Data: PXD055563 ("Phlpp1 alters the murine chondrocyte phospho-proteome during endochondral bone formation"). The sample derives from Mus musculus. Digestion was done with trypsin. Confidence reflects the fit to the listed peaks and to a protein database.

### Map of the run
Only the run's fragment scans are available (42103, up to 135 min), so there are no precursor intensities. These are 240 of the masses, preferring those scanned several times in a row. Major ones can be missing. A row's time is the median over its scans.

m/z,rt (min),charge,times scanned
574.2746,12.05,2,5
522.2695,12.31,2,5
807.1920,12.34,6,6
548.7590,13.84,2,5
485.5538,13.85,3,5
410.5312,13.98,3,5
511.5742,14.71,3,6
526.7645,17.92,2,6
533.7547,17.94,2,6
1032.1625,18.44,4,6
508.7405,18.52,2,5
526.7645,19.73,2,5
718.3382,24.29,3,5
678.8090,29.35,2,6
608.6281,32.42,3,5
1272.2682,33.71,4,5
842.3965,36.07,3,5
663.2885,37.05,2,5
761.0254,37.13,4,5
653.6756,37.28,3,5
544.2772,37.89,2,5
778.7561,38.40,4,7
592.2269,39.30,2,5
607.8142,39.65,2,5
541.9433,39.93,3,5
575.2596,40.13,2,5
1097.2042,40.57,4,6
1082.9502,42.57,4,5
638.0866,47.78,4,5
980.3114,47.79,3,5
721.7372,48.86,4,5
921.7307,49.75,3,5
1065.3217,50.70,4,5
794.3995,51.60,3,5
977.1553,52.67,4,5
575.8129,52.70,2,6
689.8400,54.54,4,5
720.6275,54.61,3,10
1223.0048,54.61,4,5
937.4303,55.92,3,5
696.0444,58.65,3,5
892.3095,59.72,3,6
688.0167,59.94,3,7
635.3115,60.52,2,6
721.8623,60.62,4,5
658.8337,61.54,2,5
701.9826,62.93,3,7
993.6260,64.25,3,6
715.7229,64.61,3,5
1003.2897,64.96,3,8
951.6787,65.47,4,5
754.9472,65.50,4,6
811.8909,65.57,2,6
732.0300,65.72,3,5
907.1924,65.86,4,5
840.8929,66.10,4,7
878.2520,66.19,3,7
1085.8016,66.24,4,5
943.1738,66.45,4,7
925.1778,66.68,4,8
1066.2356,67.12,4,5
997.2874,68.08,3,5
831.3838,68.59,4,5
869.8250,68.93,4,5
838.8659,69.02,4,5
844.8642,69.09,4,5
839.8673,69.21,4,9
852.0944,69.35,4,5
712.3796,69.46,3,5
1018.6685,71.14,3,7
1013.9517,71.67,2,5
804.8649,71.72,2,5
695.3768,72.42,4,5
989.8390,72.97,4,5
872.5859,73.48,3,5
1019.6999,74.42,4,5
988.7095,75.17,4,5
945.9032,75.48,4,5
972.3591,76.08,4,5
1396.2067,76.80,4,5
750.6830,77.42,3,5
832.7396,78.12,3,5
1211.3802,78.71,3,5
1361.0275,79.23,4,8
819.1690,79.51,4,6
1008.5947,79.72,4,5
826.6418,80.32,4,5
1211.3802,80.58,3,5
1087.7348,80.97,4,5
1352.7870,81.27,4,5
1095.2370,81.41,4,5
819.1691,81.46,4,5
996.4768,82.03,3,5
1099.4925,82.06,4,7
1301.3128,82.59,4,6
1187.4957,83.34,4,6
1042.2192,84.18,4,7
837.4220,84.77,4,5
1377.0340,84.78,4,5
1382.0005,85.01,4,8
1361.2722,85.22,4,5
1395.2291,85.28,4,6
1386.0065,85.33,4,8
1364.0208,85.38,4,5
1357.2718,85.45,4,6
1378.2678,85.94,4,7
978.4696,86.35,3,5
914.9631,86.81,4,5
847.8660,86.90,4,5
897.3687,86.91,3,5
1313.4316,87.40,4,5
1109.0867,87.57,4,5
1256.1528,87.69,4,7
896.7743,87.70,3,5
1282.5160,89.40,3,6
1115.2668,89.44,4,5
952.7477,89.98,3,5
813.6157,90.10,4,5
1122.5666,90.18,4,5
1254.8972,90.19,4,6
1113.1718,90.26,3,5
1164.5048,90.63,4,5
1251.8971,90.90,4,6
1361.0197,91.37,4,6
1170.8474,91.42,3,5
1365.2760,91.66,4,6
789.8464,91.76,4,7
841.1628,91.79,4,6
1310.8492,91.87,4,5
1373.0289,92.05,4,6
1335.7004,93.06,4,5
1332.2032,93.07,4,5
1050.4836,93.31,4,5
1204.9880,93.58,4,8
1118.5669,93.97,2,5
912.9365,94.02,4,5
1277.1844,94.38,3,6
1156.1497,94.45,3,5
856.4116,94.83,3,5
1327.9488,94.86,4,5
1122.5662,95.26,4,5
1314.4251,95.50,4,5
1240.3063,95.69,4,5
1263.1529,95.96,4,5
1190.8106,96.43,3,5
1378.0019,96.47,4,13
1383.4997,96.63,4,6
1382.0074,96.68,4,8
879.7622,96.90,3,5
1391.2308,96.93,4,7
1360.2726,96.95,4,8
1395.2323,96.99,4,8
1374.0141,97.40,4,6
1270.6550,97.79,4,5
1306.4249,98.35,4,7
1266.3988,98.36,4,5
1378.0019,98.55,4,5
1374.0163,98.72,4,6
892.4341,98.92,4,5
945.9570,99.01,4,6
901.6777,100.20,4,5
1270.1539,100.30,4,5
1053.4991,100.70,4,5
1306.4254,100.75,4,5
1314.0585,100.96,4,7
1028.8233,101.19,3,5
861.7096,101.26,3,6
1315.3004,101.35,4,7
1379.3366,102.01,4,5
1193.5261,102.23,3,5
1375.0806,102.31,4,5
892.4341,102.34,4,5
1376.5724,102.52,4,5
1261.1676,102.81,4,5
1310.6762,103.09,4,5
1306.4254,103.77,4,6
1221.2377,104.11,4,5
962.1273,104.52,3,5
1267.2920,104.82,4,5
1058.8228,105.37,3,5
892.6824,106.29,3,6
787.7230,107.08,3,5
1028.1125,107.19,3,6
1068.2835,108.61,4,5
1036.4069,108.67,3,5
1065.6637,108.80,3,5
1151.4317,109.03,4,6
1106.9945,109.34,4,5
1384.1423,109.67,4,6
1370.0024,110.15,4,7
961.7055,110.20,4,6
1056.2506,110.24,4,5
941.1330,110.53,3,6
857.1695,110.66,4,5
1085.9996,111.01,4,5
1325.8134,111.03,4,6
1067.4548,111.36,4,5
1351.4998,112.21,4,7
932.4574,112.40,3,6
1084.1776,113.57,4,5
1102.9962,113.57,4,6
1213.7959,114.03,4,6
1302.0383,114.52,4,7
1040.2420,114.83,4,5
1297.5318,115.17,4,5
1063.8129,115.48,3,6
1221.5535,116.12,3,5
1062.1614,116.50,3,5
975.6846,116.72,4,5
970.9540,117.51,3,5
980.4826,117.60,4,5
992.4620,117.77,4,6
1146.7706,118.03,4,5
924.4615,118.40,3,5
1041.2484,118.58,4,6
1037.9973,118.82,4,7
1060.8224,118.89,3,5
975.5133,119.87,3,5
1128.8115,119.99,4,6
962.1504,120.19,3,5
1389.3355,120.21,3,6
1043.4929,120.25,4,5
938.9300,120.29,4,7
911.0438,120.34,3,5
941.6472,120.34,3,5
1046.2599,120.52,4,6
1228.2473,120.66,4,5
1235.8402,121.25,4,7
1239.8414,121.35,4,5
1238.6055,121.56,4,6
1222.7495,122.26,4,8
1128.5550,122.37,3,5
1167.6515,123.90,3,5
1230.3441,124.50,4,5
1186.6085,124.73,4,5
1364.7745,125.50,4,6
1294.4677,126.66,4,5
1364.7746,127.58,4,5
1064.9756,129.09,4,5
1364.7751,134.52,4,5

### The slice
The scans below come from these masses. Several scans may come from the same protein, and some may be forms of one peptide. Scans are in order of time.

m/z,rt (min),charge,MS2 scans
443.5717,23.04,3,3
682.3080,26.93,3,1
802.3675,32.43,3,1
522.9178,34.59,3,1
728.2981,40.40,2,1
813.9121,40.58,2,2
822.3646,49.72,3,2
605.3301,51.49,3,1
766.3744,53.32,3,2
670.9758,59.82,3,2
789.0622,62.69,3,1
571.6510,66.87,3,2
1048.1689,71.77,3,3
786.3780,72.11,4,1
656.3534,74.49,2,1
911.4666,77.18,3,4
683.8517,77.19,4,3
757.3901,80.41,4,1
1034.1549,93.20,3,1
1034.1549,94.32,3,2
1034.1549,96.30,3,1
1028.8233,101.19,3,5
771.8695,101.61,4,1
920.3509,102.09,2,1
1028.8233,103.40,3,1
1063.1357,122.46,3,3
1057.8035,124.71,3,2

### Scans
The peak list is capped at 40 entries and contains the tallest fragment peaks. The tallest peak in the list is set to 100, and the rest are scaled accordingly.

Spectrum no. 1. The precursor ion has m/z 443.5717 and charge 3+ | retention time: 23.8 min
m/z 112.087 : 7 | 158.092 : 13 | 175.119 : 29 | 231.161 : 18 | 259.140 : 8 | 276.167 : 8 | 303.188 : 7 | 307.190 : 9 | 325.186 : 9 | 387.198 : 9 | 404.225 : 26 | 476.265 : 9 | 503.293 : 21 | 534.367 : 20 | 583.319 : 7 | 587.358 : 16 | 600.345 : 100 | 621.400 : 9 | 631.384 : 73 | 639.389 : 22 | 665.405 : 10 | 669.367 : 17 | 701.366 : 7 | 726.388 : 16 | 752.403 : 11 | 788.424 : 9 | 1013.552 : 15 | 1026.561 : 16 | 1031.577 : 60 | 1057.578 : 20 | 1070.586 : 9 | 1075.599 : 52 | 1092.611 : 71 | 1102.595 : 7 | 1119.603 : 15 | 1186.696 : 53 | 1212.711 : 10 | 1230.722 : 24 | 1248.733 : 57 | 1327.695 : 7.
Shortlist:
* (tmtpro)-RTS(ph)PVQTR, 95%
* (tmtpro)-RT(ph)SPVQTR, 5%
Too few site-determining ions to place the modification firmly.
Ion assignments for the first candidate: {"112.087": "imm R-NH3", "158.092": "y1-NH3", "175.119": "y1", "231.161": "b1^2", "259.140": "y2-NH3", "276.167": "y2", "325.186": "PVQ internal", "387.198": "y3-NH3", "404.225": "y3", "503.293": "y4", "534.367": "a2", "583.319": "y5-NH3", "600.345": "y5", "631.384": "b3-H3PO4", "669.367": "y6-H3PO4", "701.366": "a3"}

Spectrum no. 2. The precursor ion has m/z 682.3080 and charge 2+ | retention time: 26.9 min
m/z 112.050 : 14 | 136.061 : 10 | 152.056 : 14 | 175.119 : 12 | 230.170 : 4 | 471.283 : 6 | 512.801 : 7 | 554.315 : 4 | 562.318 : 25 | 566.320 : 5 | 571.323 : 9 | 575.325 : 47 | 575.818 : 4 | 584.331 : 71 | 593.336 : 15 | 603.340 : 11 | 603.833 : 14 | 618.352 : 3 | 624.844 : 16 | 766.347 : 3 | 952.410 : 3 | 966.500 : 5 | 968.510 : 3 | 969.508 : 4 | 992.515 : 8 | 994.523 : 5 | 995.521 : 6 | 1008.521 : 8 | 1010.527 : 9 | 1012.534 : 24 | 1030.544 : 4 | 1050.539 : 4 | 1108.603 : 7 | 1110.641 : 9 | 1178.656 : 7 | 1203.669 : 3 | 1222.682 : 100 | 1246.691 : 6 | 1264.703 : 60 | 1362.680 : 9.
Shortlist: none found

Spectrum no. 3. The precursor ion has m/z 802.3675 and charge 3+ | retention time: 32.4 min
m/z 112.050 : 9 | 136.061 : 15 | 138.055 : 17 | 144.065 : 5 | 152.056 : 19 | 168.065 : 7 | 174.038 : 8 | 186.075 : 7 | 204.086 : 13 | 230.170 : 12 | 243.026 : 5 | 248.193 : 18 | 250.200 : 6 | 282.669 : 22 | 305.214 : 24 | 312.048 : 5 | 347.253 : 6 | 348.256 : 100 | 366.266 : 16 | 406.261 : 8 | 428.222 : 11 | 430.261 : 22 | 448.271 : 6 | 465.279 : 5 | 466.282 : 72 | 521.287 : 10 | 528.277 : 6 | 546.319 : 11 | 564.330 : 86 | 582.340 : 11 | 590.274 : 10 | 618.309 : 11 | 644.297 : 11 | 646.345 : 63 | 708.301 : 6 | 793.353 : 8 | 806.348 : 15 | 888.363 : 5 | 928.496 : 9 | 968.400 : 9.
Shortlist: unidentified

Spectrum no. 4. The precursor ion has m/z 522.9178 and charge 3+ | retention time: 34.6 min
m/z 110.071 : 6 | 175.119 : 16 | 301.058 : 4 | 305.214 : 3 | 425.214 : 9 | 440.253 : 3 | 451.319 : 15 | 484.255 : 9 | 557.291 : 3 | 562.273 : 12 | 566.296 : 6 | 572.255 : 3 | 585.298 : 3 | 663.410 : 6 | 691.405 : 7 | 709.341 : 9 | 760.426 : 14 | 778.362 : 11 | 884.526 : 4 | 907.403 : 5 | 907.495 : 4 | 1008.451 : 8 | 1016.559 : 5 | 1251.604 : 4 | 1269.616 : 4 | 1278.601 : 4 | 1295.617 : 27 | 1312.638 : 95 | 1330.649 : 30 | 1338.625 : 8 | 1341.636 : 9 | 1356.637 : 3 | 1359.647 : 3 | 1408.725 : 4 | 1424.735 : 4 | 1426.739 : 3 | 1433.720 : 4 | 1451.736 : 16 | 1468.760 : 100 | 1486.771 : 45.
Shortlist:
* (tmtpro)-RTES(ph)FHSYR, 98%
Ion assignments: {"110.071": "imm H", "175.119": "y1", "305.214": "cleaved tag", "425.214": "y3", "562.273": "y4", "566.296": "b7-H3PO4^2", "663.410": "a3", "691.405": "b3", "709.341": "y5", "760.426": "b4-H3PO4", "778.362": "y6-H3PO4", "907.403": "y7-H3PO4", "907.495": "b5-H3PO4", "1008.451": "y8-H3PO4"}

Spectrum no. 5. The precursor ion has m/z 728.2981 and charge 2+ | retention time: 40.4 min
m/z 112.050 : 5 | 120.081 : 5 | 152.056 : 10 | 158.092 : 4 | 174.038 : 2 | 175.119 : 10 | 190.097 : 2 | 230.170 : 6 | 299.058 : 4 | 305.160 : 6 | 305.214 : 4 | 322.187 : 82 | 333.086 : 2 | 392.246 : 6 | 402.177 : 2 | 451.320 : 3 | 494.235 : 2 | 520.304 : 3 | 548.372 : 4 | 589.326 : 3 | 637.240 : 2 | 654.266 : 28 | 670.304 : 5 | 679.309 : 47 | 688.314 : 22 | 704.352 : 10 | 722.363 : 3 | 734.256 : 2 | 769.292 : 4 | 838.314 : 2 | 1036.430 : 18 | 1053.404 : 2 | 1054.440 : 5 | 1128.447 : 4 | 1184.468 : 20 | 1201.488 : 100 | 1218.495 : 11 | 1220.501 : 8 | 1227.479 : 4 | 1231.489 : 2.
Shortlist:
* (tmtpro)-SQS(ph)DC(cam)GDFR, 99%
Ion assignments: {"120.081": "imm F", "158.092": "y1-NH3", "175.119": "y1", "305.160": "y2-NH3", "305.214": "cleaved tag", "322.187": "y2", "333.086": "DC(cam)G internal", "392.246": "b1", "494.235": "y4", "520.304": "b2", "589.326": "b3-H3PO4", "637.240": "y5-NH3", "654.266": "y5", "679.309": "parent-H3PO4^2", "704.352": "b4-H3PO4", "769.292": "y6", "838.314": "y7-H3PO4", "1036.430": "b7-H3PO4"}

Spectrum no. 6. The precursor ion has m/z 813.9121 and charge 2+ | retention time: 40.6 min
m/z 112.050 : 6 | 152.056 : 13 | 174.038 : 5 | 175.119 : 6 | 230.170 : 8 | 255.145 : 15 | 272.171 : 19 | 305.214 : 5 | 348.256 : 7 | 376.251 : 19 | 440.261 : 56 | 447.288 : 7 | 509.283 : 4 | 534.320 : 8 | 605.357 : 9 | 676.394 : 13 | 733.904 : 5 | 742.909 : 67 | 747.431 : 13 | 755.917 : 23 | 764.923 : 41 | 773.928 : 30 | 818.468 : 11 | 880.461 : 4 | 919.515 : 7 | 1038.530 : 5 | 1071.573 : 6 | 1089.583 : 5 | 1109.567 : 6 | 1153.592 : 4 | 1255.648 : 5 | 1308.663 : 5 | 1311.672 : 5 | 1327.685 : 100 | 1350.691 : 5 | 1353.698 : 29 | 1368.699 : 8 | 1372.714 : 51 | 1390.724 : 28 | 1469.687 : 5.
Shortlist:
* (tmtpro)-AASAAAATTS(ph)PAPR, 80%
* (tmtpro)-AASAAAATT(ph)SPAPR, 20%
Too few site-determining ions to place the modification firmly.
Ion assignments for the first candidate: {"175.119": "y1", "255.145": "y2-NH3", "272.171": "y2", "305.214": "cleaved tag", "348.256": "a1", "376.251": "b1", "440.261": "y4", "447.288": "b2", "509.283": "y5-H3PO4", "534.320": "b3", "605.357": "b4", "676.394": "b5", "747.431": "b6", "764.923": "parent-H3PO4^2", "818.468": "b7", "919.515": "b8", "1089.583": "b10-H3PO4", "1153.592": "y13-H3PO4"}

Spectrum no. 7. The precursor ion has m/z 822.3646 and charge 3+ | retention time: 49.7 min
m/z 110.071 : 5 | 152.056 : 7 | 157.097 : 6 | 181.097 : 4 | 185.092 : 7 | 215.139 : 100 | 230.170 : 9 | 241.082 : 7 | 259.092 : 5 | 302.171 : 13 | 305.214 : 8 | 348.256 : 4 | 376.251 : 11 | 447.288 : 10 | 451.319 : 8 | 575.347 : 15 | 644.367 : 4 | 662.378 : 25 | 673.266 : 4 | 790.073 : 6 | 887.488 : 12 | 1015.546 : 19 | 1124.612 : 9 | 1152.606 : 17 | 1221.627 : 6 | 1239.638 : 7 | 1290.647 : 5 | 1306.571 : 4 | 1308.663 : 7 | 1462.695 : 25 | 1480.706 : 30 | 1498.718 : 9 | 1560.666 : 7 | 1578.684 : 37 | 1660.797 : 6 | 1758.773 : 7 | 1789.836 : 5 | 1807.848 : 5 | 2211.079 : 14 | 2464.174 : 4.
Shortlist:
* (tmtpro)-AAQSPQQHSS(ph)GDPTEEESPV, 85%
* (tmtpro)-AAQSPQQHS(ph)SGDPTEEESPV, 10%
Too few site-determining ions to place the modification firmly.
Ion assignments for the first candidate: {"110.071": "imm H", "157.097": "SP-CO internal", "185.092": "SP internal", "215.139": "y2", "241.082": "EE-H2O internal", "259.092": "EE internal", "302.171": "y3", "305.214": "cleaved tag", "348.256": "a1", "376.251": "b1", "447.288": "b2", "575.347": "b3", "644.367": "b4-H2O", "662.378": "b4", "673.266": "PTEEES internal", "887.488": "b6", "1015.546": "b7", "1124.612": "a8", "1152.606": "b8", "1221.627": "b9-H2O", "1239.638": "b9", "1308.663": "b10-H3PO4", "1480.706": "b12-H3PO4", "1560.666": "b12-H2O", "1578.684": "b12", "1758.773": "b14-H2O", "1807.848": "b15-H3PO4"}

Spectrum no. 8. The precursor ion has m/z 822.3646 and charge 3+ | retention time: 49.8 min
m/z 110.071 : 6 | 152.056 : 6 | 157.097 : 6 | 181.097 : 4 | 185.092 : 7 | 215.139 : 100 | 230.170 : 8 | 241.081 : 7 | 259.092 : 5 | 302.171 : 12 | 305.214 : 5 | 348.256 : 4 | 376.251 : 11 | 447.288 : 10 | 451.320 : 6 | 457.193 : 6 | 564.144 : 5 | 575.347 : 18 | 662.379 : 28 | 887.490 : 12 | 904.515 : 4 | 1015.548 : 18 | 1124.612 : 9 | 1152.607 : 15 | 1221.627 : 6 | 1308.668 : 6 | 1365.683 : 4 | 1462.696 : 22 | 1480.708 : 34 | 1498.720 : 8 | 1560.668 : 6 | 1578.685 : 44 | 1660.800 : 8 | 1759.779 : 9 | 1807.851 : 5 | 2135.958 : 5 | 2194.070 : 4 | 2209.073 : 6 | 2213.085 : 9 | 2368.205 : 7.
The same precursor as scan 7 and at about the same time. A modification may sit on another residue here, which would move the fragments between the two sites. Recurring here: that scan's b3, b4, b6, b7, b8, b12, y2 and y3.
Shortlist:
* (tmtpro)-AAQSPQQHS(ph)SGDPTEEESPV, 55%
* (tmtpro)-AAQSPQQHSS(ph)GDPTEEESPV, 45%
Too few site-determining ions to place the modification firmly.
Ion assignments for the first candidate: {"110.071": "imm H", "157.097": "SP-CO internal", "185.092": "SP internal", "215.139": "y2", "241.081": "EE-H2O internal", "259.092": "EE internal", "302.171": "y3", "305.214": "cleaved tag", "348.256": "a1", "376.251": "b1", "447.288": "b2", "457.193": "PTEE internal", "575.347": "b3", "662.379": "b4", "887.490": "b6", "1015.548": "b7", "1124.612": "a8", "1152.607": "b8", "1221.627": "b9-H3PO4", "1308.668": "b10-H3PO4", "1365.683": "b11-H3PO4", "1480.708": "b12-H3PO4", "1560.668": "b12-H2O", "1578.685": "b12", "1807.851": "b15-H3PO4"}

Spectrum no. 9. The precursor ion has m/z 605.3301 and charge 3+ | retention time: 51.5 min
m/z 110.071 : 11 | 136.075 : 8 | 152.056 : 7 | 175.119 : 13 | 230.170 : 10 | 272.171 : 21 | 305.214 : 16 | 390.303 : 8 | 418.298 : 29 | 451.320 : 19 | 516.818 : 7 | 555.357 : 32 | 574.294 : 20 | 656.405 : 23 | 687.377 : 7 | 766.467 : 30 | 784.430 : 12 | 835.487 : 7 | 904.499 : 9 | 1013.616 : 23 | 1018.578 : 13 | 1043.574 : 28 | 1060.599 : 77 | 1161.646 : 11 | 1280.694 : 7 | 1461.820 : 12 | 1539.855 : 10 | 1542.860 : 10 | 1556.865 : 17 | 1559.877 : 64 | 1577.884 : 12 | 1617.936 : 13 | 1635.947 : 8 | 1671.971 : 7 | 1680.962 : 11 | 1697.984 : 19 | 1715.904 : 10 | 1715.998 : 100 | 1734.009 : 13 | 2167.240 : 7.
Shortlist:
* (tmtpro)-IHTPGAS(ph)PQLRPR, 99%
Ion assignments: {"110.071": "imm H", "175.119": "y1", "272.171": "y2", "305.214": "cleaved tag", "390.303": "a1", "418.298": "b1", "555.357": "b2", "656.405": "b3", "766.467": "y6", "835.487": "y7-H3PO4", "1060.599": "y10-H3PO4", "1161.646": "y11-H3PO4"}

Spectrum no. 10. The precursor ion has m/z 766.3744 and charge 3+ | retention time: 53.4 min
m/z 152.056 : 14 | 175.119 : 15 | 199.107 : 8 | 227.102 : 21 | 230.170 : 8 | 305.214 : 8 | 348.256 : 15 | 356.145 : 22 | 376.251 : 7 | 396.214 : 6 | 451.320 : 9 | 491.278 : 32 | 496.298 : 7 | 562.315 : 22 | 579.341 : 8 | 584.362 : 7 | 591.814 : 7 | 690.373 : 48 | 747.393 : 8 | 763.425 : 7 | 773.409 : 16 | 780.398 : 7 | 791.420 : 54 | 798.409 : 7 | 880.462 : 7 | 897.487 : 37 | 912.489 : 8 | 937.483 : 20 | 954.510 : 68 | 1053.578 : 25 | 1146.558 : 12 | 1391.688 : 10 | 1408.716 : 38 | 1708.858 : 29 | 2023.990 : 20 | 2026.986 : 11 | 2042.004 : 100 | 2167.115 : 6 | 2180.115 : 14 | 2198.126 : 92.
Shortlist:
* (tmtpro)-ADAQTPEEVGPSEAS(ph)LRR, 85%
* (tmtpro)-ADAQTPEEVGPS(ph)EASLRR, 15%
Too few site-determining ions to place the modification firmly.
Ion assignments for the first candidate: {"175.119": "y1", "199.107": "TP internal", "227.102": "PE internal", "305.214": "cleaved tag", "348.256": "a1", "356.145": "PEE internal", "376.251": "b1", "491.278": "b2", "562.315": "b3", "584.362": "y5-H3PO4", "591.814": "y11-H3PO4^2", "690.373": "b4", "763.425": "a5", "773.409": "b5-H2O", "791.420": "b5", "897.487": "y8-H3PO4", "954.510": "y9-H3PO4", "1053.578": "y10-H3PO4", "1146.558": "b8", "1408.716": "y13-H3PO4", "1708.858": "y16-H3PO4"}

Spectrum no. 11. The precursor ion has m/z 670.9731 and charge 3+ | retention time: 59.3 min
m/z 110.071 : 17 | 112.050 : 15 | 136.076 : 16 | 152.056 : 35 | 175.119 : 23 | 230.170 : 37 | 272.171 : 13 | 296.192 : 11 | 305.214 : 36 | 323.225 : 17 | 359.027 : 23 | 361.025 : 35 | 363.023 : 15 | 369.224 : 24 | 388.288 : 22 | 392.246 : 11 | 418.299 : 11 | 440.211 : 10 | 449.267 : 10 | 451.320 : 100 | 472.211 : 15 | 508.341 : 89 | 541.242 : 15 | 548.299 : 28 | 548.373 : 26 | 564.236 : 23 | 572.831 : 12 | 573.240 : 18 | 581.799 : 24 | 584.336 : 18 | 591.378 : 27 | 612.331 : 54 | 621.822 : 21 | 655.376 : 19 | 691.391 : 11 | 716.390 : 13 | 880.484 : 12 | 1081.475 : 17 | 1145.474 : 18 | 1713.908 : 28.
Shortlist:
* (tmtpro)-SGYM(ox)S(ph)DSDLM(ox)GK(tmtpro), 90%
* (tmtpro)-SGYM(ox)SDS(ph)DLM(ox)GK(tmtpro), 10%
Too few site-determining ions to place the modification firmly.
Ion assignments for the first candidate: {"136.076": "imm Y", "305.214": "cleaved tag", "392.246": "b1", "449.267": "b2", "451.320": "y1", "508.341": "y2", "584.336": "a3", "591.378": "y3-CH4SO", "612.331": "b3", "655.376": "y3", "1145.474": "b8-H3PO4"}

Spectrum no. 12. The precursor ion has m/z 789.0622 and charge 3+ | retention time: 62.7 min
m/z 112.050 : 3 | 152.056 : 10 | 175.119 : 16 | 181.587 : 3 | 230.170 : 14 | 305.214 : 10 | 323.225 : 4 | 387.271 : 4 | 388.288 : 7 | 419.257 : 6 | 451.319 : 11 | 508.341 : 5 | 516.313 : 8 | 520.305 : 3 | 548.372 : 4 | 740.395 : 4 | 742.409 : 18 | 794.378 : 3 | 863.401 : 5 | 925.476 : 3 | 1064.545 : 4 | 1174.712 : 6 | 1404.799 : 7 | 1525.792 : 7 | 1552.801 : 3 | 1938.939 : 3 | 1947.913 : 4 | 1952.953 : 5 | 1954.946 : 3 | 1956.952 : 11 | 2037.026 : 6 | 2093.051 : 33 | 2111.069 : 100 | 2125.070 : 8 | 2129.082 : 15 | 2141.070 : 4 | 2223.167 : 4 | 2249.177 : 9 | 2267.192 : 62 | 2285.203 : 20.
Shortlist:
* (tmtpro)-NTC(cam)NS(ph)TEK(tmtpro)PEELVR, 98%
Ion assignments: {"175.119": "y1", "305.214": "cleaved tag", "387.271": "y3", "419.257": "b1", "516.313": "y4", "520.305": "b2", "742.409": "y6", "794.378": "b4", "863.401": "b5-H3PO4", "1174.712": "y7", "1404.799": "y9", "1525.792": "b8-H3PO4"}

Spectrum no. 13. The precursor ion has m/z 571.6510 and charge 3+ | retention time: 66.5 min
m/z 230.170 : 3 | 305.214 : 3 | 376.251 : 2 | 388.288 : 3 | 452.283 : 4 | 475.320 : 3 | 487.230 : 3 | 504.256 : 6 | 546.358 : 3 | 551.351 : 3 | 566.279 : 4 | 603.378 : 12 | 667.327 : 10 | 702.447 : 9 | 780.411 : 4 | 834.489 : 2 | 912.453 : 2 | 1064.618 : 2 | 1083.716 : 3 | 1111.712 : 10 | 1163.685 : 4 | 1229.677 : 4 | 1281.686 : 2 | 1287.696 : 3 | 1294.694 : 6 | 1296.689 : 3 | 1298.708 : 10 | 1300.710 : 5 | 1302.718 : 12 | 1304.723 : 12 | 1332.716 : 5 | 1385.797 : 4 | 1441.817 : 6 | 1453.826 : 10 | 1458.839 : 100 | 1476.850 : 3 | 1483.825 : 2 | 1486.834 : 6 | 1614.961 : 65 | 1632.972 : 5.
Shortlist:
* (tmtpro)-FVQK(tmtpro)PYS(ph)R, 90%
Ion assignments: {"305.214": "cleaved tag", "452.283": "b1", "504.256": "y4-H3PO4", "551.351": "b2", "1064.618": "y6-H3PO4", "1083.716": "a4", "1111.712": "b4", "1163.685": "y7-H3PO4"}

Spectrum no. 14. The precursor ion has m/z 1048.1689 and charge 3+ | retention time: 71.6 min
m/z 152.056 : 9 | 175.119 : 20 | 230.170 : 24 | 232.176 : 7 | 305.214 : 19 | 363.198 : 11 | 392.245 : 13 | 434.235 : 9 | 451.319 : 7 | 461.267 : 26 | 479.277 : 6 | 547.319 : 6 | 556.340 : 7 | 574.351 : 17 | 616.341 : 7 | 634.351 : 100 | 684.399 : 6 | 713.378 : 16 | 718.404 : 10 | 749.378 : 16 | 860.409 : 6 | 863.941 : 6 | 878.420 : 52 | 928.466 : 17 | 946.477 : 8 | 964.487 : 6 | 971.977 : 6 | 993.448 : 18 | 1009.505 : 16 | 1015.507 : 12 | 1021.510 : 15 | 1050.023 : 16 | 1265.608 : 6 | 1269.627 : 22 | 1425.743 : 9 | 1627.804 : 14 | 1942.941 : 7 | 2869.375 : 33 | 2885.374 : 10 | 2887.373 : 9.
Shortlist:
* (tmtpro)-SS(ph)IQEDGVSEVSDK(tmtpro)DEDSLASTR, 85%
* (tmtpro)-SSIQEDGVS(ph)EVSDK(tmtpro)DEDSLASTR, 10%
Too few site-determining ions to place the modification firmly.
Ion assignments for the first candidate: {"175.119": "y1", "305.214": "cleaved tag", "363.198": "y3", "392.245": "b1", "434.235": "y4", "461.267": "b2-H3PO4", "547.319": "y5", "574.351": "b3-H3PO4", "616.341": "y6-H2O", "634.351": "y6", "713.378": "y10^2", "749.378": "y7", "860.409": "y8-H2O", "863.941": "y13^2", "878.420": "y8", "928.466": "y14^2", "946.477": "b6-H3PO4", "971.977": "y15^2", "993.448": "y9", "1015.507": "parent-H3PO4^3", "1021.510": "y16^2", "1050.023": "y17^2", "1425.743": "y10", "1627.804": "y12", "1942.941": "y15"}

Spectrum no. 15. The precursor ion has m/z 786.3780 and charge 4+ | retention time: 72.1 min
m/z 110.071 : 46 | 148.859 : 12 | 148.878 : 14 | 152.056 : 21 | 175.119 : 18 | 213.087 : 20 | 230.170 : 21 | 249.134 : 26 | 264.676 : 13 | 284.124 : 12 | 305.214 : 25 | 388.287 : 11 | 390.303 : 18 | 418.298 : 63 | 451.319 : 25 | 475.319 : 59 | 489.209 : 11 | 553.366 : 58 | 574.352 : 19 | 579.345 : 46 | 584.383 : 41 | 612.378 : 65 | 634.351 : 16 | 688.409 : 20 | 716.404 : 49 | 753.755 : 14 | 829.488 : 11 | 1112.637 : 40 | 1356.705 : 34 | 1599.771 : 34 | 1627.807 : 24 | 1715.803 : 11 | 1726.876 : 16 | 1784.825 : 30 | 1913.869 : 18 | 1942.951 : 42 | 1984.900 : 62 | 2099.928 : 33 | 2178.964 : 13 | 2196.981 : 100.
The same neutral mass as scan 14, in a different charge state and at about the same time. The peaks in common include that scan's y1, y6, y12 and y15.
Shortlist:
* (tmtpro)-SS(ph)IQEDGVSEVSDK(tmtpro)DEDSLASTR, 60%
* (tmtpro)-S(ph)SIQEDGVSEVSDK(tmtpro)DEDSLASTR, 30%
Too few site-determining ions to place the modification firmly.
Ion assignments for the first candidate: {"175.119": "y1", "305.214": "cleaved tag", "574.352": "b3-H3PO4", "634.351": "y6", "1627.807": "y12", "1726.876": "y13", "1942.951": "y15"}

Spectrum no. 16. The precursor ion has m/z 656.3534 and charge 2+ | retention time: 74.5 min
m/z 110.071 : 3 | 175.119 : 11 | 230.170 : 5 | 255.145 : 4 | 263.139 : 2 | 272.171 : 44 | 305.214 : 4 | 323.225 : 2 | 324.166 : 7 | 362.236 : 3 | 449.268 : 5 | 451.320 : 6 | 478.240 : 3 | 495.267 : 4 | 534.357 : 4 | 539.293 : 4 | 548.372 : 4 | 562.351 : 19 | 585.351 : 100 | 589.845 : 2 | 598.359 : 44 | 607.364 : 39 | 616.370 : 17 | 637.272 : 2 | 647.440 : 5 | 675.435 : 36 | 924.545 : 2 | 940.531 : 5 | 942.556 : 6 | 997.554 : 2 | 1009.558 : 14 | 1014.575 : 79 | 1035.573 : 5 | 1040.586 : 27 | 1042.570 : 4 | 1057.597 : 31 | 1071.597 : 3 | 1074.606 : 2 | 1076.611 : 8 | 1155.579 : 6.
Shortlist:
* (tmtpro)-GSLLPTS(ph)PR, 95%
Ion assignments: {"175.119": "y1", "255.145": "y2-NH3", "272.171": "y2", "305.214": "cleaved tag", "362.236": "b1", "449.268": "b2", "534.357": "a3", "539.293": "y5-H3PO4", "562.351": "b3", "607.364": "parent-H3PO4^2", "637.272": "y5", "647.440": "a4", "675.435": "b4", "942.556": "b7-H3PO4"}

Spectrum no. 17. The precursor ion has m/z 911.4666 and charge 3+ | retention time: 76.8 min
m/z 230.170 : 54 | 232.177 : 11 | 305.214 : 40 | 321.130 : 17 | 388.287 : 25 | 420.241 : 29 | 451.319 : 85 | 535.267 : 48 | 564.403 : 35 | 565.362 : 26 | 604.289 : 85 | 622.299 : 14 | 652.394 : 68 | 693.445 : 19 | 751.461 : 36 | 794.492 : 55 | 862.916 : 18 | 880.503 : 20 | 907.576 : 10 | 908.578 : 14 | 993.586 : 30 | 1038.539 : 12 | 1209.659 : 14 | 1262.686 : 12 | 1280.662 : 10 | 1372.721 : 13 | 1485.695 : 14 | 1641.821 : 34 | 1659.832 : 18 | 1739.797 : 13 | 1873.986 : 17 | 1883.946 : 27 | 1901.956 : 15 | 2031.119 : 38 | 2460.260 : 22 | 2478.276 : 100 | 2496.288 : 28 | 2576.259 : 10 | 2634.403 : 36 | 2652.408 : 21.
Shortlist:
* (tmtpro)-DDS(ph)PK(tmtpro)EYTDLEVSNK(tmtpro), 99%
Ion assignments: {"305.214": "cleaved tag", "420.241": "b1", "451.319": "y1", "535.267": "b2", "565.362": "y2", "604.289": "b3-H3PO4", "652.394": "y3", "751.461": "y4", "880.503": "y5", "993.586": "y6", "1038.539": "PK(tmtpro)EYTD internal", "1209.659": "y8", "1262.686": "b6-H3PO4", "1372.721": "y9", "1641.821": "b9-H3PO4", "1739.797": "b9", "1883.946": "b11-H3PO4", "2031.119": "y12"}

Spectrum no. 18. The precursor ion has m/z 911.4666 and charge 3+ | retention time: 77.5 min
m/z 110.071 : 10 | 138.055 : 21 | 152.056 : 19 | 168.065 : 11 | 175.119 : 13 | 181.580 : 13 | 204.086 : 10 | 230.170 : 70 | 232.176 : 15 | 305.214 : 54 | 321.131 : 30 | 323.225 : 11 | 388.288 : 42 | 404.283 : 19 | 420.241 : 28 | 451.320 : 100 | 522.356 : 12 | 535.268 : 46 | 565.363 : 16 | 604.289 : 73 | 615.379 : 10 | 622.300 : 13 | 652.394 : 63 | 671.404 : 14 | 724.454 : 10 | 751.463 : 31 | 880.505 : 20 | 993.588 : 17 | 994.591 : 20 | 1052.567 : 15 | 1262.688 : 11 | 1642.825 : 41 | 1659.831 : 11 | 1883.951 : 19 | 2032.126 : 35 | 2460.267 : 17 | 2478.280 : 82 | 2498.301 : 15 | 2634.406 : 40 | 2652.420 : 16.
The same precursor as scan 17. A modification may sit on another residue here, which would move the fragments between the two sites. Shared peaks include that scan's b1, b2, y1, y2, y3, y4, y5 and y6.
Shortlist:
* (tmtpro)-DDSPK(tmtpro)EYT(ph)DLEVSNK(tmtpro), 50%
* (tmtpro)-DDS(ph)PK(tmtpro)EYTDLEVSNK(tmtpro), 45%
Too few site-determining ions to place the modification firmly.
Ion assignments for the first candidate: {"305.214": "cleaved tag", "420.241": "b1", "451.320": "y1", "535.268": "b2", "565.363": "y2", "604.289": "b3-H2O", "622.300": "b3", "652.394": "y3", "751.463": "y4", "880.505": "y5", "993.588": "y6", "994.591": "y6 M+1", "1262.688": "b6-H2O", "1883.951": "b11-H3PO4"}

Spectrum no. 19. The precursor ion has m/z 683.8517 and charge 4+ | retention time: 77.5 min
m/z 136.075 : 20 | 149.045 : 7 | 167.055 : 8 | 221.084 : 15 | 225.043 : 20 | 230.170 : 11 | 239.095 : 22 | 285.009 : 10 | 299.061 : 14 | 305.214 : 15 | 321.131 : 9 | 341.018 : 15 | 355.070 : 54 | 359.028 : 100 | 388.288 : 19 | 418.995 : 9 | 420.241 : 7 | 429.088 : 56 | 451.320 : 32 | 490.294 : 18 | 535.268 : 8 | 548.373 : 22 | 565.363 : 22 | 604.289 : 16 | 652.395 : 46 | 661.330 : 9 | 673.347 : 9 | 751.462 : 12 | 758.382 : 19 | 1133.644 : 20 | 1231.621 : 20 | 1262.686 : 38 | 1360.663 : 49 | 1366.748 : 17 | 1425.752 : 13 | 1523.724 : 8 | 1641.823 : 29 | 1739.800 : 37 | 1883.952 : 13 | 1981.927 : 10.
Same neutral mass as scan 17, in a different charge state. Recurring here: scan 17's b1, b2, b9, y1, y2, y3 and y4.
Shortlist:
* (tmtpro)-DDS(ph)PK(tmtpro)EYTDLEVSNK(tmtpro), 99%
Ion assignments: {"136.075": "imm Y", "305.214": "cleaved tag", "420.241": "b1", "451.320": "y1", "535.268": "b2", "565.363": "y2", "604.289": "b3-H3PO4", "652.395": "y3", "751.462": "y4", "1133.644": "b5-H3PO4", "1231.621": "b5", "1262.686": "b6-H3PO4", "1360.663": "b6", "1425.752": "b7-H3PO4", "1523.724": "b7", "1641.823": "b9-H3PO4", "1739.800": "b9", "1883.952": "b11-H3PO4", "1981.927": "b11"}

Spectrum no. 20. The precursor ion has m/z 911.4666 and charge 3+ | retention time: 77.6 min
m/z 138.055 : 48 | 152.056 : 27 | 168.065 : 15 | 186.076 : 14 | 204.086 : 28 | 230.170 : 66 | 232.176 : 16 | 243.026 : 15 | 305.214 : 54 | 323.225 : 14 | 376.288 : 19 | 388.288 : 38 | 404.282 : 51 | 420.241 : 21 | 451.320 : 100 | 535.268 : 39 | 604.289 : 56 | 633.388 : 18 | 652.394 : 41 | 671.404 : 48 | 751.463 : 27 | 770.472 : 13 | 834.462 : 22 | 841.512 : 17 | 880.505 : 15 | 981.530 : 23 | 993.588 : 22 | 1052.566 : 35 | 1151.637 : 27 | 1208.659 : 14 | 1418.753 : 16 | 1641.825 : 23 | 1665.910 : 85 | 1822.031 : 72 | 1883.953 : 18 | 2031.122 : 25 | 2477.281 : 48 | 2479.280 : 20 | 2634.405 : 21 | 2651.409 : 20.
Same precursor as scan 17. The peaks in common include that scan's b1, b2, y1, y3, y4, y5, y6 and y12.
Shortlist:
* (tmtpro)-DDS(ph)PK(tmtpro)EYTDLEVSNK(tmtpro), 95%
Ion assignments: {"305.214": "cleaved tag", "420.241": "b1", "451.320": "y1", "535.268": "b2", "604.289": "b3-H3PO4", "652.394": "y3", "751.463": "y4", "880.505": "y5", "993.588": "y6", "1641.825": "b9-H3PO4", "1883.953": "b11-H3PO4", "2031.122": "y12"}

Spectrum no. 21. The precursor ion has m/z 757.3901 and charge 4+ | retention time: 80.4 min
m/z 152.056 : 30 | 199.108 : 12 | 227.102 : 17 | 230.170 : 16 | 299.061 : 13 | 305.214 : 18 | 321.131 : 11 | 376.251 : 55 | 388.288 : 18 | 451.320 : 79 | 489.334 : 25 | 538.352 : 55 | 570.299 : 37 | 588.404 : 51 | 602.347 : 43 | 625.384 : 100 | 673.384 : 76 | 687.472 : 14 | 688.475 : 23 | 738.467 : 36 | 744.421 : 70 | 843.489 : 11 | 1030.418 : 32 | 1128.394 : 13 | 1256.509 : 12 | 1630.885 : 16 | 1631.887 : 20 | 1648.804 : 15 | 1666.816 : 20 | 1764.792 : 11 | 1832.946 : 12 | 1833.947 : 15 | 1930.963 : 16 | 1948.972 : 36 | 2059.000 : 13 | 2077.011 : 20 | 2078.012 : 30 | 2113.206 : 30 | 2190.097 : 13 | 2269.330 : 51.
Shortlist:
* (tmtpro)-APEAAVS(ph)DDGK(tmtpro)SDDELLSSK(tmtpro), 65%
* (tmtpro)-APEAAVSDDGK(tmtpro)S(ph)DDELLSSK(tmtpro), 30%
Too few site-determining ions to place the modification firmly.
Ion assignments for the first candidate: {"199.108": "PE-CO internal", "227.102": "PE internal", "305.214": "cleaved tag", "376.251": "b1", "451.320": "y1", "538.352": "y2", "602.347": "b3", "625.384": "y3", "673.384": "b4", "738.467": "y4", "744.421": "b5", "843.489": "b6", "1631.887": "b11-H3PO4", "1833.947": "b13-H3PO4", "1948.972": "b14-H3PO4", "2078.012": "b15-H3PO4"}

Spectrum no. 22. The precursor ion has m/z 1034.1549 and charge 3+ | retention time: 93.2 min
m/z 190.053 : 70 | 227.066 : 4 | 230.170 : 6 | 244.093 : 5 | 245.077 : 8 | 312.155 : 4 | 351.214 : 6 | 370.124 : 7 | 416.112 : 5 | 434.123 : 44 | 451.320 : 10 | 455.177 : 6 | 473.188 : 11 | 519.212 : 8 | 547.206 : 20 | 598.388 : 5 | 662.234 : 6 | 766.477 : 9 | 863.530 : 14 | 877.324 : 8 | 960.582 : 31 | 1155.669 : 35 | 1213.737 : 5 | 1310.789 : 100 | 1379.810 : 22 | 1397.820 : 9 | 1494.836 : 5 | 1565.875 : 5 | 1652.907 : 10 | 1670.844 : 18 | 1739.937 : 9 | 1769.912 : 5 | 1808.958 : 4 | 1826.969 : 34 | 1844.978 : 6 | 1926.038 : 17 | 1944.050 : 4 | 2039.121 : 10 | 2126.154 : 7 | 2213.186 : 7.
Shortlist:
* (ac)-M(ox)EDIDQSSLVSSSADS(ph)PPRPPPAFK(tmtpro), 95%
Ion assignments: {"190.053": "b1", "227.066": "ED-H2O internal", "244.093": "DQ internal", "245.077": "ED internal", "351.214": "PPR internal", "370.124": "b3-CH4SO", "416.112": "b3-H2O", "434.123": "b3", "451.320": "y1", "473.188": "EDID internal", "519.212": "a4", "547.206": "b4", "598.388": "y2", "662.234": "b5", "766.477": "y4", "863.530": "y5", "877.324": "b7", "960.582": "y6", "1213.737": "y8", "1310.789": "y9", "1379.810": "y10-H3PO4", "1494.836": "y11-H3PO4", "1565.875": "y12-H3PO4", "1652.907": "y13-H3PO4", "1739.937": "y14-H3PO4", "1826.969": "y15-H3PO4", "1926.038": "y16-H3PO4", "2039.121": "y17-H3PO4", "2126.154": "y18-H3PO4", "2213.186": "y19-H3PO4"}

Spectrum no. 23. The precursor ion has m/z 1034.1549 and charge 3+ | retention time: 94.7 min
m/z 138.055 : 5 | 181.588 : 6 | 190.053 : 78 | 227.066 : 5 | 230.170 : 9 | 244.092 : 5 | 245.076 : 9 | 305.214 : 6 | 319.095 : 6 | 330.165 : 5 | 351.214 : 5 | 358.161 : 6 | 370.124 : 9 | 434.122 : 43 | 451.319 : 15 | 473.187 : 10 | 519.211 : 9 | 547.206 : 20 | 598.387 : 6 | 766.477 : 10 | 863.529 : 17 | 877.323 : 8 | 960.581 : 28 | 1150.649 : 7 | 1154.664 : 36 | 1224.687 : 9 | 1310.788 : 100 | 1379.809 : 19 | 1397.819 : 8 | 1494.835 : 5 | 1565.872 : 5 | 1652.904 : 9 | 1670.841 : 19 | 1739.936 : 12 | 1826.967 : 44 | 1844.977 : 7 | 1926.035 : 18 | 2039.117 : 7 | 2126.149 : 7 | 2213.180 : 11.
Same precursor as scan 22. The peaks in common include that scan's b4, b7, y1, y2, y4, y5, y6 and y9.
Shortlist:
* (ac)-M(ox)EDIDQSSLVSSSADS(ph)PPRPPPAFK(tmtpro), 95%
Ion assignments: {"190.053": "b1", "227.066": "ED-H2O internal", "244.092": "DQ internal", "245.076": "ED internal", "305.214": "cleaved tag", "319.095": "b2", "351.214": "PPR internal", "358.161": "EDI internal", "370.124": "b3-CH4SO", "434.122": "b3", "451.319": "y1", "473.187": "EDID internal", "519.211": "a4", "547.206": "b4", "598.387": "y2", "766.477": "y4", "863.529": "y5", "877.323": "b7", "960.581": "y6", "1310.788": "y9", "1379.809": "y10-H3PO4", "1494.835": "y11-H3PO4", "1565.872": "y12-H3PO4", "1652.904": "y13-H3PO4", "1739.936": "y14-H3PO4", "1826.967": "y15-H3PO4", "1926.035": "y16-H3PO4", "2039.117": "y17-H3PO4", "2126.149": "y18-H3PO4", "2213.180": "y19-H3PO4"}

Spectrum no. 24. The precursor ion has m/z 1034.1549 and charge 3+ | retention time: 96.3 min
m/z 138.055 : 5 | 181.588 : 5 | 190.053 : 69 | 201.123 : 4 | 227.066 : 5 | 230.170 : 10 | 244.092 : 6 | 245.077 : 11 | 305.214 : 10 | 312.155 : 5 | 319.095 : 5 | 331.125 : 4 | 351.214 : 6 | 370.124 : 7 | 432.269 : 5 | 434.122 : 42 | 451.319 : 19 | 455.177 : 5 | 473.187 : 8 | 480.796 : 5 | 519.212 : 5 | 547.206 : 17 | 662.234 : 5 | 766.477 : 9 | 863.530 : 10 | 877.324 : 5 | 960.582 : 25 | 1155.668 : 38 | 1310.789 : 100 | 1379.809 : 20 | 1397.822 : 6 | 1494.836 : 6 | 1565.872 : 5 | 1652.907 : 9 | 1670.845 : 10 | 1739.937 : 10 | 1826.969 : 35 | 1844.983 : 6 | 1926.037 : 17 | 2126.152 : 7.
The same precursor as scan 22, but 3 min later. Shared peaks include scan 22's b4, b5, b7, y1, y4, y5, y6 and y9.
Shortlist:
* (ac)-M(ox)EDIDQSSLVSSSADS(ph)PPRPPPAFK(tmtpro), 95%
Ion assignments: {"190.053": "b1", "201.123": "SL internal", "227.066": "ED-H2O internal", "244.092": "DQ internal", "245.077": "ED internal", "305.214": "cleaved tag", "319.095": "b2", "331.125": "DQS internal", "351.214": "PPR internal", "370.124": "b3-CH4SO", "432.269": "y5^2", "434.122": "b3", "451.319": "y1", "473.187": "EDID internal", "480.796": "y6^2", "519.212": "a4", "547.206": "b4", "662.234": "b5", "766.477": "y4", "863.530": "y5", "877.324": "b7", "960.582": "y6", "1310.789": "y9", "1379.809": "y10-H3PO4", "1494.836": "y11-H3PO4", "1565.872": "y12-H3PO4", "1652.907": "y13-H3PO4", "1739.937": "y14-H3PO4", "1826.969": "y15-H3PO4", "1926.037": "y16-H3PO4", "2126.152": "y18-H3PO4"}

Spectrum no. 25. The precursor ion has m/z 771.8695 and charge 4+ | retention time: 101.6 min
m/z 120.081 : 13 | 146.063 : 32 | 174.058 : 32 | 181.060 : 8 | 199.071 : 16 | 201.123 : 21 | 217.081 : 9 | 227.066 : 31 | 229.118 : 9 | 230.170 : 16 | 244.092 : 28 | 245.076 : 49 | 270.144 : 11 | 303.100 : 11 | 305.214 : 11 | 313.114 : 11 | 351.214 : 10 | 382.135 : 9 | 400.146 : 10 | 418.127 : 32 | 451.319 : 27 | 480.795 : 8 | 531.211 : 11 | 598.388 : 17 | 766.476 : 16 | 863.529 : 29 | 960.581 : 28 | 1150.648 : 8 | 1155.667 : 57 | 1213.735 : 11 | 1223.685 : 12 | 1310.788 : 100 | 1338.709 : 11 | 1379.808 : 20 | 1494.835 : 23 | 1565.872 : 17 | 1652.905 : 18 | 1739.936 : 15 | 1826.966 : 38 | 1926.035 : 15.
Against scan 22, the neutral mass is about 15.99 Da lighter. Recurring here: that scan's y1, y2, y4, y5, y6, y8 and y9. Moved by the same mass: that scan's b1 to 174.058, b3 to 418.127, b4 to 531.211.
Shortlist:
* (ac)-MEDIDQSSLVSSSADS(ph)PPRPPPAFK(tmtpro), 90%
Ion assignments: {"120.081": "imm F", "146.063": "a1", "174.058": "b1", "201.123": "SL internal", "217.081": "ED-CO internal", "227.066": "ED-H2O internal", "229.118": "DI internal", "244.092": "DQ internal", "245.076": "ED internal", "303.100": "b2", "305.214": "cleaved tag", "351.214": "PPR internal", "418.127": "b3", "451.319": "y1", "480.795": "y6^2", "531.211": "b4", "598.388": "y2", "766.476": "y4", "863.529": "y5", "960.581": "y6", "1213.735": "y8", "1310.788": "y9", "1379.808": "y10-H3PO4", "1494.835": "y11-H3PO4", "1565.872": "y12-H3PO4", "1652.905": "y13-H3PO4", "1739.936": "y14-H3PO4", "1826.966": "y15-H3PO4", "1926.035": "y16-H3PO4"}

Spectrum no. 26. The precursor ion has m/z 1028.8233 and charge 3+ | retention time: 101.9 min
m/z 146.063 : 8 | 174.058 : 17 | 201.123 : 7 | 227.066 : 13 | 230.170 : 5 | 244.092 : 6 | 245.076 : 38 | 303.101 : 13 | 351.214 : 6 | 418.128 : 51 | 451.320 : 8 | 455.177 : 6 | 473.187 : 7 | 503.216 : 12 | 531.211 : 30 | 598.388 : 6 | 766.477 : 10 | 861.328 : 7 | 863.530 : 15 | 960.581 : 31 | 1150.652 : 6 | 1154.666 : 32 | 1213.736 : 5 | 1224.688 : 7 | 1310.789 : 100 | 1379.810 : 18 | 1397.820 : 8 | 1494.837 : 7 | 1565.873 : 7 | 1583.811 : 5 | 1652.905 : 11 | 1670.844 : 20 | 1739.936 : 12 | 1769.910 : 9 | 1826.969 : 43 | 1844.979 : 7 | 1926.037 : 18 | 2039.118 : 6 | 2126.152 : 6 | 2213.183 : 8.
Same neutral mass as scan 25, at another charge and at about the same time. Shared peaks include scan 25's b4, y1, y2, y4, y5, y6, y8 and y9.
Shortlist:
* (ac)-MEDIDQSSLVSSSADS(ph)PPRPPPAFK(tmtpro), 90%
Ion assignments: {"146.063": "a1", "174.058": "b1", "201.123": "SL internal", "227.066": "ED-H2O internal", "244.092": "DQ internal", "245.076": "ED internal", "303.101": "b2", "351.214": "PPR internal", "418.128": "b3", "451.320": "y1", "473.187": "EDID internal", "503.216": "a4", "531.211": "b4", "598.388": "y2", "766.477": "y4", "861.328": "b7", "863.530": "y5", "960.581": "y6", "1213.736": "y8", "1310.789": "y9", "1379.810": "y10-H3PO4", "1494.837": "y11-H3PO4", "1565.873": "y12-H3PO4", "1652.905": "y13-H3PO4", "1739.936": "y14-H3PO4", "1826.969": "y15-H3PO4", "1926.037": "y16-H3PO4", "2039.118": "y17-H3PO4", "2126.152": "y18-H3PO4", "2213.183": "y19-H3PO4"}

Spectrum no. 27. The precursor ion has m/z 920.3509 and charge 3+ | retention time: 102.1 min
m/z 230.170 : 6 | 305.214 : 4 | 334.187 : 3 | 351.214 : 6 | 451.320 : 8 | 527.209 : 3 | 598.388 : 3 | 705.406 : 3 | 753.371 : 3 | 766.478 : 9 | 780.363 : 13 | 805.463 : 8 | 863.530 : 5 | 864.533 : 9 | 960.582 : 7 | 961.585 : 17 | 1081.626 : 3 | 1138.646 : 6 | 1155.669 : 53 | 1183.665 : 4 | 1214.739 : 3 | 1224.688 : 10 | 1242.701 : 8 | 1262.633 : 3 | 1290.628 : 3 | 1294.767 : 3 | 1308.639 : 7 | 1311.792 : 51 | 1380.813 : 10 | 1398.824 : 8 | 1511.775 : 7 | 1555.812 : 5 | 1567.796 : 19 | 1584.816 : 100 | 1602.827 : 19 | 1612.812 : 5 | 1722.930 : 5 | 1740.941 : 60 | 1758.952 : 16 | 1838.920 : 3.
Shortlist: none found

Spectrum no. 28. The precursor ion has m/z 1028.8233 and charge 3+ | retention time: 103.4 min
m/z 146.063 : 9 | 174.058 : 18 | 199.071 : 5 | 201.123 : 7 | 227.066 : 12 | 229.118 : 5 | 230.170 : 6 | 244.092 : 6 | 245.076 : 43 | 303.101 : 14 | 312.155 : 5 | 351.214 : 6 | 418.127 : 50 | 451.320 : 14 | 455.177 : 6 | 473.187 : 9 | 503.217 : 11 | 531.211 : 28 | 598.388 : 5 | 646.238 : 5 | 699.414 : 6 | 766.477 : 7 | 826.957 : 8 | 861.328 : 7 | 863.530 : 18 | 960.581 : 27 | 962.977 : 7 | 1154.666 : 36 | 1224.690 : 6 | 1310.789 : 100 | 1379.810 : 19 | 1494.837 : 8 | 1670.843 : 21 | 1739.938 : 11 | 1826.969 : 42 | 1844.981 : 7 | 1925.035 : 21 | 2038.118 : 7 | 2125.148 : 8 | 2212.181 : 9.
The same precursor as scan 26. The peaks in common include scan 26's b4, b7, y1, y2, y4, y5, y6 and y9.
Shortlist:
* (ac)-MEDIDQSSLVSSSADS(ph)PPRPPPAFK(tmtpro), 65%
* (ac)-MEDIDQSSLVSSS(ph)ADSPPRPPPAFK(tmtpro), 30%
Too few site-determining ions to place the modification firmly.
Ion assignments for the first candidate: {"146.063": "a1", "174.058": "b1", "201.123": "SL internal", "227.066": "ED-H2O internal", "229.118": "DI internal", "244.092": "DQ internal", "245.076": "ED internal", "303.101": "b2", "351.214": "PPR internal", "418.127": "b3", "451.320": "y1", "473.187": "EDID internal", "503.217": "a4", "531.211": "b4", "598.388": "y2", "646.238": "b5", "766.477": "y4", "826.957": "y13-H3PO4^2", "861.328": "b7", "863.530": "y5", "960.581": "y6", "962.977": "y15^2", "1310.789": "y9", "1379.810": "y10-H3PO4", "1494.837": "y11-H3PO4", "1739.938": "y14-H3PO4", "1826.969": "y15-H3PO4"}

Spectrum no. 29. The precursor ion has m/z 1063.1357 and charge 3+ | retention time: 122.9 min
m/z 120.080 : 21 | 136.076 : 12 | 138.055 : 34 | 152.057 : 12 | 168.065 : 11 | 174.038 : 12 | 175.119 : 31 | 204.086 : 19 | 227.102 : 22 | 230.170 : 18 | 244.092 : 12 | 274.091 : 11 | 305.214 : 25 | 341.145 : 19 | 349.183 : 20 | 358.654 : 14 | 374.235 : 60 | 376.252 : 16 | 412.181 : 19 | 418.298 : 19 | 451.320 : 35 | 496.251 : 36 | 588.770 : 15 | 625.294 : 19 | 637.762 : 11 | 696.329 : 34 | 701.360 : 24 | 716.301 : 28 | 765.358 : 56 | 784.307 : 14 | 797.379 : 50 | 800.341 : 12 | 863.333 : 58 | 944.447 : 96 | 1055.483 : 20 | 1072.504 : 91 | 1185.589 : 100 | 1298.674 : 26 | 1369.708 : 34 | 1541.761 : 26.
Shortlist:
* (tmtpro)-S(ph)PM(ox)M(ox)PENAENEGDALLQFTAEFSSR, 99%
Ion assignments: {"120.080": "imm F", "175.119": "y1", "227.102": "PE internal", "244.092": "EN internal", "305.214": "cleaved tag", "341.145": "PEN internal", "349.183": "y3", "412.181": "PENA internal", "496.251": "y4", "625.294": "y5", "696.329": "y6", "716.301": "b3", "765.358": "b4-H3PO4", "797.379": "y7", "863.333": "b4", "944.447": "y8", "1055.483": "y9-NH3", "1072.504": "y9", "1185.589": "y10", "1298.674": "y11", "1369.708": "y12", "1541.761": "y14"}

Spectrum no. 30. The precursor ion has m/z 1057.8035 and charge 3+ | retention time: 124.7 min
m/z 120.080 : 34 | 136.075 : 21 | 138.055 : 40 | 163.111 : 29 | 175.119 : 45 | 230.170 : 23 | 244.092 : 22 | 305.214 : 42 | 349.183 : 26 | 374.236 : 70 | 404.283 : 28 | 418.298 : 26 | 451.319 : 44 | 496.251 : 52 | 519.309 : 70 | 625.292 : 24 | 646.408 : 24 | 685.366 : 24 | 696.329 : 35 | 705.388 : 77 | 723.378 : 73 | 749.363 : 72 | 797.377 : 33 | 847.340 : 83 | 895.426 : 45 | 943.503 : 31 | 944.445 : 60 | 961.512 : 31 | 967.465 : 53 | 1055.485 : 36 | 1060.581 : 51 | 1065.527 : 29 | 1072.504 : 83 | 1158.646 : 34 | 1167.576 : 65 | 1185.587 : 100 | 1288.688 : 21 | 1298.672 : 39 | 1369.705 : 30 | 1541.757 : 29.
Relative to scan 29, the neutral mass is about 16.00 Da lighter. Shared peaks include scan 29's y6, y7, y8, y9, y10, y11, y12 and y14. Shifted by that mass: that scan's b4 to 847.340.
Shortlist:
* (tmtpro)-S(ph)PMM(ox)PENAENEGDALLQFTAEFSSR, 50%
* (tmtpro)-S(ph)PM(ox)MPENAENEGDALLQFTAEFSSR, 45%
Too few site-determining ions to place the modification firmly.
Ion assignments for the first candidate: {"120.080": "imm F", "175.119": "y1", "244.092": "EN internal", "305.214": "cleaved tag", "349.183": "y3", "496.251": "y4", "625.292": "y5", "696.329": "y6", "749.363": "b4-H3PO4", "797.377": "y7", "847.340": "b4", "944.445": "y8", "1055.485": "y9-NH3", "1072.504": "y9", "1167.576": "y10-H2O", "1185.587": "y10", "1298.672": "y11", "1369.705": "y12", "1541.757": "y14"}

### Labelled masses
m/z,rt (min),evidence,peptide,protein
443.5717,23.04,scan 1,(tmtpro)-RTS(ph)PVQTR (site uncertain),Faf1
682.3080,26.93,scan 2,unlabelled,-
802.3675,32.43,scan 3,unlabelled,-
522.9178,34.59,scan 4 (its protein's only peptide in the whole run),(tmtpro)-RTES(ph)FHSYR,Kctd3 (rests on one peptide)
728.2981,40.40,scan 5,(tmtpro)-SQS(ph)DC(cam)GDFR,Rcsd1
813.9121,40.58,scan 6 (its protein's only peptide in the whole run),(tmtpro)-AASAAAATTS(ph)PAPR (site uncertain),Znf652 (rests on one peptide)
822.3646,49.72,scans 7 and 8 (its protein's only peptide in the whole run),(tmtpro)-AAQSPQQHSS(ph)GDPTEEESPV (site uncertain),Slc16a1 (rests on one peptide)
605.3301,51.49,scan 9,(tmtpro)-IHTPGAS(ph)PQLRPR,Nav1
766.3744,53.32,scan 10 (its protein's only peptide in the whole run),(tmtpro)-ADAQTPEEVGPSEAS(ph)LRR (site uncertain),Vma22 (rests on one peptide)
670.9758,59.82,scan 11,(tmtpro)-SGYM(ox)S(ph)DSDLM(ox)GK(tmtpro) (site uncertain),Nav1
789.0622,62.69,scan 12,(tmtpro)-NTC(cam)NS(ph)TEK(tmtpro)PEELVR,Rcsd1
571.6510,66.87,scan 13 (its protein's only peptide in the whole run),(tmtpro)-FVQK(tmtpro)PYS(ph)R,Cert1 (rests on one peptide)
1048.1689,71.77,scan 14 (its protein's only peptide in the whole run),(tmtpro)-SS(ph)IQEDGVSEVSDK(tmtpro)DEDSLASTR (site uncertain),Trmt10c (rests on one peptide)
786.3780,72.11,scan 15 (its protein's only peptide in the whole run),(tmtpro)-SS(ph)IQEDGVSEVSDK(tmtpro)DEDSLASTR (site uncertain),Trmt10c (rests on one peptide)
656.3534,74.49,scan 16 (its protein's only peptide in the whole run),(tmtpro)-GSLLPTS(ph)PR,Brd8 (rests on one peptide)
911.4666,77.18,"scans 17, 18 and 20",(tmtpro)-DDS(ph)PK(tmtpro)EYTDLEVSNK(tmtpro),Rtn4
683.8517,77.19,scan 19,(tmtpro)-DDS(ph)PK(tmtpro)EYTDLEVSNK(tmtpro),Rtn4
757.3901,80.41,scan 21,(tmtpro)-APEAAVS(ph)DDGK(tmtpro)SDDELLSSK(tmtpro) (site uncertain),Nav1
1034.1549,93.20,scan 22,(ac)-M(ox)EDIDQSSLVSSSADS(ph)PPRPPPAFK(tmtpro),Rtn4
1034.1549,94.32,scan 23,(ac)-M(ox)EDIDQSSLVSSSADS(ph)PPRPPPAFK(tmtpro),Rtn4
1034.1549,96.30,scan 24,(ac)-M(ox)EDIDQSSLVSSSADS(ph)PPRPPPAFK(tmtpro),Rtn4
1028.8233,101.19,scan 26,(ac)-MEDIDQSSLVSSSADS(ph)PPRPPPAFK(tmtpro),Rtn4
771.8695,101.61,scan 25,(ac)-MEDIDQSSLVSSSADS(ph)PPRPPPAFK(tmtpro),Rtn4
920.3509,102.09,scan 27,unlabelled,-
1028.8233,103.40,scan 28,(ac)-MEDIDQSSLVSSSADS(ph)PPRPPPAFK(tmtpro) (site uncertain),Rtn4
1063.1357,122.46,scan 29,(tmtpro)-S(ph)PM(ox)M(ox)PENAENEGDALLQFTAEFSSR,Faf1
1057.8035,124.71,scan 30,(tmtpro)-S(ph)PMM(ox)PENAENEGDALLQFTAEFSSR (site uncertain),Faf1

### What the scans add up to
- Scans 1, 29 and 30: 2 peptides of FAS-associated factor 1 (Faf1, P54731). These scans cover residues 267-274 and 319-343 of its 649 residues.
- Scans 5 and 12: 2 peptides of CapZ-interacting protein (Rcsd1, Q3UZA1). These scans cover residues 177-185 and 242-255 of its 412 residues.
- Scans 9, 11 and 21: 3 peptides of Neuron navigator 1 (Nav1, A0A589P973). These scans cover residues 30-42, 474-493 and 673-684 of its 2098 residues.
- Scans 17, 18, 19, 20, 22, 23, 24, 25, 26 and 28: 2 peptides of Reticulon-4 (Rtn4, Q99P72). These scans cover residues 1-25 and 855-869 of its 1162 residues.